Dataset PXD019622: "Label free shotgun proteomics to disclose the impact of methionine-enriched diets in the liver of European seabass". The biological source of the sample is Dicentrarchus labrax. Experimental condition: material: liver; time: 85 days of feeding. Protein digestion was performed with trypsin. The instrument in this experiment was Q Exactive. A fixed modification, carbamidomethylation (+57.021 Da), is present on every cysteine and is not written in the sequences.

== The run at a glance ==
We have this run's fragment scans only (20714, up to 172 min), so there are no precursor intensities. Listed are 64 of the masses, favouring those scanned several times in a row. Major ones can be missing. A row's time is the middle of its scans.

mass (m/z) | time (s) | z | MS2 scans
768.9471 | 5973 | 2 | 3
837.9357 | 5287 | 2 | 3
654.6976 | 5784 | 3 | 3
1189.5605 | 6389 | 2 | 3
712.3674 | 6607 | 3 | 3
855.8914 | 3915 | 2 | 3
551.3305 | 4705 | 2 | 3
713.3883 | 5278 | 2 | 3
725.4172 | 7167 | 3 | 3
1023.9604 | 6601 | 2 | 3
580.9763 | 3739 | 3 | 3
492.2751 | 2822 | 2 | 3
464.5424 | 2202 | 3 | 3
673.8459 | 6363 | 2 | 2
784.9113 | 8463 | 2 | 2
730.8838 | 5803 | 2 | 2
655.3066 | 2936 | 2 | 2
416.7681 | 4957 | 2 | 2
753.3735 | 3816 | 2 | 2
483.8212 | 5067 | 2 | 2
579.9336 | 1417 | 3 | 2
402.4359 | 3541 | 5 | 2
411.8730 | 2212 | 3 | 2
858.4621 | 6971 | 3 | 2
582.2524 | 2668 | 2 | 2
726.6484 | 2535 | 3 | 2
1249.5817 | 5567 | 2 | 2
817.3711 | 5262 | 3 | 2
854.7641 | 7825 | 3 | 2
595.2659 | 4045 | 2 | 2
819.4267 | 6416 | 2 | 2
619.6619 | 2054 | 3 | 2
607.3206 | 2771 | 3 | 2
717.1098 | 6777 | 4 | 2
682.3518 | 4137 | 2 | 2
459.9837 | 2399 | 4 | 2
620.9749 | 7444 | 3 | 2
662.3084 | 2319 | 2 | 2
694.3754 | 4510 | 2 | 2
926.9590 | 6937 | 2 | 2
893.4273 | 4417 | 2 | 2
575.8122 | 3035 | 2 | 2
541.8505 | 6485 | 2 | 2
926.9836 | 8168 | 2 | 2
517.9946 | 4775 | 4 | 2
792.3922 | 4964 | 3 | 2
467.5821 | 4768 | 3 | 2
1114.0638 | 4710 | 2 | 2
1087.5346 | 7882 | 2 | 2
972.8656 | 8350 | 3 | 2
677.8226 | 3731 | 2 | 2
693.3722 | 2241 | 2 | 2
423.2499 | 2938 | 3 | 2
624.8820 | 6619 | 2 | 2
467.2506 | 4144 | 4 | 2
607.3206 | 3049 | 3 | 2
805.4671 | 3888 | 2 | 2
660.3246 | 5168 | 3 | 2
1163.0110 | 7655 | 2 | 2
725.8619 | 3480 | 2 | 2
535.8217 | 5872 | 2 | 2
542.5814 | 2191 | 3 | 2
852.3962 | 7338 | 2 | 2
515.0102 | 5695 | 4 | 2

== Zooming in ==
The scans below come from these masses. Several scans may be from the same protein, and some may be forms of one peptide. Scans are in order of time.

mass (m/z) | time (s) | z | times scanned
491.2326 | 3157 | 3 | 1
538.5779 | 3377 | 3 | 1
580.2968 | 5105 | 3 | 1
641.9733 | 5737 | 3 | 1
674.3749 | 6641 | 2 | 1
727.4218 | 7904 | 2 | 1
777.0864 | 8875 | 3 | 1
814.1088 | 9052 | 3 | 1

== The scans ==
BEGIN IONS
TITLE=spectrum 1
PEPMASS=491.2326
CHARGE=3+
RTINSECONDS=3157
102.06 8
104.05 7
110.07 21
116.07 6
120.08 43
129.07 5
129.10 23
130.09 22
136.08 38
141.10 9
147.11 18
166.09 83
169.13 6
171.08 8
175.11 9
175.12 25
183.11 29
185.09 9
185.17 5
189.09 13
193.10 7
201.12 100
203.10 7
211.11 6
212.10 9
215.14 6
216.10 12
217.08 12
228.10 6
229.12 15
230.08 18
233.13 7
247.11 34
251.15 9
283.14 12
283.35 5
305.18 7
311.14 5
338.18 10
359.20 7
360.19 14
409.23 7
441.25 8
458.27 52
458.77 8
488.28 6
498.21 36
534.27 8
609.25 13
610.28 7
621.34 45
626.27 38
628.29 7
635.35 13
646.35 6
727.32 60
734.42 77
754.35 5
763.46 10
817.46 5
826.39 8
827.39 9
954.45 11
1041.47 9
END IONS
Peak labels: y1 175.12; y2 338.18; y3 498.21; y4 626.27; y5 727.32; y6 826.39; y8 954.45; y9 1041.47; b2 229.12; y4-NH3 609.25; b2-H2O 211.11; b7-H2O 628.29; a2 201.12; int SGA 216.10; imm. Y 136.08
Match: DLTTSGAVTQCYR
How sure: confident
Alternative assignments: none found
Source protein: 60S ribosomal protein L18a (rpl18a, A0A8C4DVC3)

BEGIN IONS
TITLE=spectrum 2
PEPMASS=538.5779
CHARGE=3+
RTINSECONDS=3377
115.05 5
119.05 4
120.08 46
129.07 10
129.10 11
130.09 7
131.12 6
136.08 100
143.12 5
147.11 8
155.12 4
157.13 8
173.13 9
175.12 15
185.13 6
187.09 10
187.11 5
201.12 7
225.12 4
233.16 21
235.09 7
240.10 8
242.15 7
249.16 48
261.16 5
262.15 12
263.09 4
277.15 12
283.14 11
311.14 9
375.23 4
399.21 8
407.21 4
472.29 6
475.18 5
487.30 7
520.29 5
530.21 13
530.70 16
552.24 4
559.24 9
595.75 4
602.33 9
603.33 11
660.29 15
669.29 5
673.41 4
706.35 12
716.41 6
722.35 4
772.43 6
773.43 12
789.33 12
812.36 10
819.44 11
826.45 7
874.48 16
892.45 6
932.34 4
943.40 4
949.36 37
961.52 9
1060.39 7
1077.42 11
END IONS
Peak labels: y1 175.12; y2 262.15; y3 399.21; y4 559.24; y5 660.29; y6 789.33; y7 949.36; y7++ 475.18; y8 1077.42; y9++ 595.75; y10++ 669.29; b2 277.15; y7-NH3 932.34; y8-NH3 1060.39; y8-H2O++ 530.21; y8-NH3++ 530.70; a2 249.16; int FL-CO 233.16; int LQ 242.15; int FL 261.16; int YF-CO 283.14; int YF 311.14; imm. F 120.08; imm. Y 136.08
Match: LYFLQCETCHSR
How sure: confident
Alternative assignments: none found
Source protein: Eukaryotic translation initiation factor 2 subunit 2 (eif2s2, A0A8P4FWB5)

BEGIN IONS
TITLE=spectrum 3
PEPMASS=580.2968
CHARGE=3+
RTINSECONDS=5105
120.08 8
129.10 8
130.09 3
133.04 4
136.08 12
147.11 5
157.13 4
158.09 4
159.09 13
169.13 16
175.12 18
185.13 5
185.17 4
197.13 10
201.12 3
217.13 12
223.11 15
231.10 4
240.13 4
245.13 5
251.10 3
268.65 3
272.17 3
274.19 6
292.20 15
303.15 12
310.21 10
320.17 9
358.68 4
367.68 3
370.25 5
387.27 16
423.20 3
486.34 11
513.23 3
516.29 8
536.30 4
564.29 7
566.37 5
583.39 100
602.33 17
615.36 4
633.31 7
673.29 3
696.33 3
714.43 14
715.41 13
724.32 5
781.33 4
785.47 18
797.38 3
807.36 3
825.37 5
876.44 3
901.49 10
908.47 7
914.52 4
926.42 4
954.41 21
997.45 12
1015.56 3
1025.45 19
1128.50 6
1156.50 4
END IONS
Peak labels: y1 175.12; y2 274.19; y3 387.27; y4 486.34; y5 583.39; y5++ 292.20; y6 714.43; y7 785.47; y8 914.52; y9 1015.56; b2 320.17; b4 564.29; b5 724.32; b6 825.37; b7 954.41; b8 1025.45; b8++ 513.23; b9 1156.50; y1-NH3 158.09; y3-NH3 370.25; y5-NH3 566.37; b2-NH3 303.15; b6-H2O 807.36; a4 536.30; a5 696.33; a6 797.38; a7 926.42; a8 997.45; a9 1128.50; int PV-CO 169.13; int PV 197.13; int PF-CO 217.13; int TE 231.10; int PF 245.13; int PVL 310.21; imm. F 120.08; imm. C(cam) 133.04; imm. Y 136.08
Match: YRPFCTEAMPVLVR
How sure: confident
Alternative assignments: none found
Source protein: Importin-5 (kpnb3, A0A8C4IUE8)

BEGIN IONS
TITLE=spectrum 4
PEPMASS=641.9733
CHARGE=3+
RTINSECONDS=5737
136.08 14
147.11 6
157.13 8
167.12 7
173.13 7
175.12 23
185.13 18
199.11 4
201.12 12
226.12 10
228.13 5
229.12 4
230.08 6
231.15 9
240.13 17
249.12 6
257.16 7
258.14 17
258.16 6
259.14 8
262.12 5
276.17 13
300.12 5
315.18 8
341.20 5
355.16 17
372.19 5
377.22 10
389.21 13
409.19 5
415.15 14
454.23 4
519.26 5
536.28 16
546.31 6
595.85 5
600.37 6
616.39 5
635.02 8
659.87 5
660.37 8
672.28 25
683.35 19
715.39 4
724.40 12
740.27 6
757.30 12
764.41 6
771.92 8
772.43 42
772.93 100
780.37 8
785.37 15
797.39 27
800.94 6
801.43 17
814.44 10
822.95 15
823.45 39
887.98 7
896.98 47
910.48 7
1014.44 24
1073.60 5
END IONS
Peak labels: y1 147.11; y3 389.21; y4 536.28; y5 683.35; y6 797.39; y7 910.48; b2 258.14; b6 672.28; b7 785.37; b9 1014.44; y2-H2O 257.16; y3-NH3 372.19; y4-NH3 519.26; y6-NH3 780.37; b2-H2O 240.13; int PSD 300.12; int NFF 409.19; int PSDD 415.15
Match: KEPSDDLNDLNFFNQK
How sure: confident
Alternative assignments: none found
Source protein: Eukaryotic translation initiation factor 2 subunit 2 (eif2s2, A0A8P4FWB5)

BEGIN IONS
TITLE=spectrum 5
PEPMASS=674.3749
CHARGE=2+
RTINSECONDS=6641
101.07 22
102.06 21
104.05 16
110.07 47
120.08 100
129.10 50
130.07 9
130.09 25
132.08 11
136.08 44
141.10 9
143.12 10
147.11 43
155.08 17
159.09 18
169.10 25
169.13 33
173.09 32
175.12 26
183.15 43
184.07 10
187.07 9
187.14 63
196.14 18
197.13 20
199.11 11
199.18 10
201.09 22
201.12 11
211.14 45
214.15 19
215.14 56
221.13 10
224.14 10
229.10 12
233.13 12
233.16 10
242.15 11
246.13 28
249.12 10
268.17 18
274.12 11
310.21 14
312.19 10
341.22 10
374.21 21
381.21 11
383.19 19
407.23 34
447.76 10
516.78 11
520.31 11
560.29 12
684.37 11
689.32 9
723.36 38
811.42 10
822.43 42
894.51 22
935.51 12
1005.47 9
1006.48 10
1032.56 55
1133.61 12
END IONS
Peak labels: y1 175.12; y4 560.29; y5 723.36; y6 822.43; y7 935.51; y8 1032.56; y8++ 516.78; y9 1133.61; b2 215.14; b2-H2O 197.13; a2 187.14; int PLV 310.21; int LTP 312.19; imm. Q 101.07; imm. Y 136.08; imm. W 159.09
Match: TLTPLVYWAQR
How sure: confident
Alternative assignments: none found
Source protein: Very-long-chain (3R)-3-hydroxyacyl-CoA dehydratase (hacd3, A0A8P4KB44)

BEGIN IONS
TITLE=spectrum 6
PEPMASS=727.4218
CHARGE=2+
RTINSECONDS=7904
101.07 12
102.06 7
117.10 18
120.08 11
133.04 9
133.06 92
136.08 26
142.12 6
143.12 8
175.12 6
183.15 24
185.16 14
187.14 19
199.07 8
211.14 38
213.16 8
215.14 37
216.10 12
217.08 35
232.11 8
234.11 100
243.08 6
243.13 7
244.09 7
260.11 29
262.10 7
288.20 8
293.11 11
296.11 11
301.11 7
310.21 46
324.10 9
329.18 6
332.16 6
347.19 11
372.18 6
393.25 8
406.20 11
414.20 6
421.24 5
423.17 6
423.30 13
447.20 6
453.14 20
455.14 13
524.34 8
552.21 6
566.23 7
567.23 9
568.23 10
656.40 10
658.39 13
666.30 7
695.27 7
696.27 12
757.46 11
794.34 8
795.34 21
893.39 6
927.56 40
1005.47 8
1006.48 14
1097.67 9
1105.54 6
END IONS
Peak labels: y1 175.12; y2 288.20; y5 658.39; y6 757.46; y8 927.56; y10 1097.67; b4 414.20; a3 329.18; imm. Q 101.07; imm. E 102.06
Match: LDQGIGLVLQELR
How sure: probable
Alternative assignments: none found
Source protein: a variant or close relative of Ubiquitin-conjugating enzyme E2 variant 2 (A0A8C4IRR3)

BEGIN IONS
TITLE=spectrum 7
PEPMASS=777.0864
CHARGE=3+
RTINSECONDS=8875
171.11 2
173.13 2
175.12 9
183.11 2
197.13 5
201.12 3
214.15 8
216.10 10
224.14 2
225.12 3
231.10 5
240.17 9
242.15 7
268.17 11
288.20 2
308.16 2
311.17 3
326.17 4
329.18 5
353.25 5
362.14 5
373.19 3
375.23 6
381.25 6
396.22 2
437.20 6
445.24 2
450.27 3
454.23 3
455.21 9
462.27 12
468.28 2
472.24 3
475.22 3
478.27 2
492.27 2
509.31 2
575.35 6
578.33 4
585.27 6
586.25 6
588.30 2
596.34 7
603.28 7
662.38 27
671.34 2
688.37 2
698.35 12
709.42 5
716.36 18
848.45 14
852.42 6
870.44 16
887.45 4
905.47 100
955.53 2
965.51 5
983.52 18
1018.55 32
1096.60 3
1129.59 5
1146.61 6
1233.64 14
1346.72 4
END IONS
Peak labels: y1 175.12; y2 288.20; y3 375.23; y4 462.27; y5 575.35; y6 662.38; y8 848.45; y9 905.47; y10 1018.55; y11 1146.61; y12 1233.64; y13 1346.72; b2 242.15; b4 472.24; b5 603.28; b6 716.36; b8 870.44; b9 983.52; b10 1096.60; y4-NH3 445.24; y9-H2O 887.45; y11-NH3 1129.59; b2-H2O 224.14; b2-NH3 225.12; b3-NH3 326.17; b4-H2O 454.23; b4-NH3 455.21; b5-H2O 585.27; b5-NH3 586.25; b6-H2O 698.35; b8-H2O 852.42; b9-H2O 965.51; a2 214.15; a6 688.37; a9 955.53; int GI 171.11; int LS-CO 173.13; int LS-H2O 183.11; int LS 201.12; int SQ 216.10; int TE 231.10; int LPG 268.17; int LSQ-H2O 311.17; int LSQ 329.18; int TEM 362.14; int LPGI 381.25; int PGILS 468.28; int LTEM 475.22; int PGILSQ 596.34
Match: QLTEMLPGILSQLGADSLSSLR
How sure: confident
Alternative assignments: none found
Source protein: Transcription factor BTF3 (btf3l4, A0A8P4KBV4)

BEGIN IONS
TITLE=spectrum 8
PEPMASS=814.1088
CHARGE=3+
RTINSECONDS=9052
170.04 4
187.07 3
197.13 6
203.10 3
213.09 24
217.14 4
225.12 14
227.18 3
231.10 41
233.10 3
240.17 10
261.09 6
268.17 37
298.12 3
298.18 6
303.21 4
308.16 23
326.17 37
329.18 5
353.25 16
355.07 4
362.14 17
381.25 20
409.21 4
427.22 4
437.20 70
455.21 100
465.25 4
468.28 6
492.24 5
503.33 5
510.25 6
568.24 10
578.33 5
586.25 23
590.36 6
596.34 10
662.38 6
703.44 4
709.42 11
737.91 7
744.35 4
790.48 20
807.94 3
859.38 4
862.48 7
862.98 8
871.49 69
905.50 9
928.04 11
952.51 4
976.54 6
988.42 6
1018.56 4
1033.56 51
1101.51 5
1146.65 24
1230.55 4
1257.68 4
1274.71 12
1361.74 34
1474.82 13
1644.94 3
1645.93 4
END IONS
Peak labels: y2 303.21; y4 503.33; y5 590.36; y6 703.44; y7 790.48; y8 905.50; y9 976.54; y10 1033.56; y11 1146.65; y12 1274.71; y13 1361.74; y14 1474.82; y14++ 737.91; y16 1644.94; y17++ 871.49; y18++ 928.04; b2 225.12; b3 326.17; b4 455.21; b5 586.25; y12-NH3 1257.68; y17-H2O++ 862.48; y17-NH3++ 862.98; b3-H2O 308.16; b4-H2O 437.20; b5-H2O 568.24; a2 197.13; a3 298.18; a4 427.22; int AD 187.07; int TE-CO 203.10; int TE-H2O 213.09; int IL 227.18; int TE 231.10; int EM-CO 233.10; int EM 261.09; int LPG 268.17; int LSQ 329.18; int TEM 362.14; int LPGI 381.25; int PGILS 468.28; int PGILSQ 596.34; y16 13C 1645.93
Match: [-17.0265]-QLTEMLPGILSQLGADSLSSLRK
How sure: confident
Alternative assignments: none found
Source protein: Transcription factor BTF3 (btf3l4, A0A8P4KBV4)

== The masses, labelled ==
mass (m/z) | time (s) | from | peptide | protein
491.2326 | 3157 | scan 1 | DLTTSGAVTQCYR | rpl18a
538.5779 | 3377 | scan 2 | LYFLQCETCHSR | eif2s2
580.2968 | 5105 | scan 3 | YRPFCTEAMPVLVR | kpnb3
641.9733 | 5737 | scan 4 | KEPSDDLNDLNFFNQK | eif2s2
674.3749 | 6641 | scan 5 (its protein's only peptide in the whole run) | TLTPLVYWAQR | hacd3 (rests on one peptide)
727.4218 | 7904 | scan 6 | LDQGIGLVLQELR | a variant or close relative of Ubiquitin-conjugating enzyme E2 variant 2 (A0A8C4IRR3)
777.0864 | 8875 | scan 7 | QLTEMLPGILSQLGADSLSSLR | btf3l4
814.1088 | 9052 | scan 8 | [-17.0265]-QLTEMLPGILSQLGADSLSSLRK | btf3l4

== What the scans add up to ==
- Scans 2 and 4: 2 peptides of Eukaryotic translation initiation factor 2 subunit 2 (eif2s2, A0A8P4FWB5). These scans cover residues 66-81 and 296-307 of its 332 residues.
- Scans 7 and 8: 2 peptides of Transcription factor BTF3 (btf3l4, A0A8P4KBV4). These scans cover residues 102-124 of its 167 residues.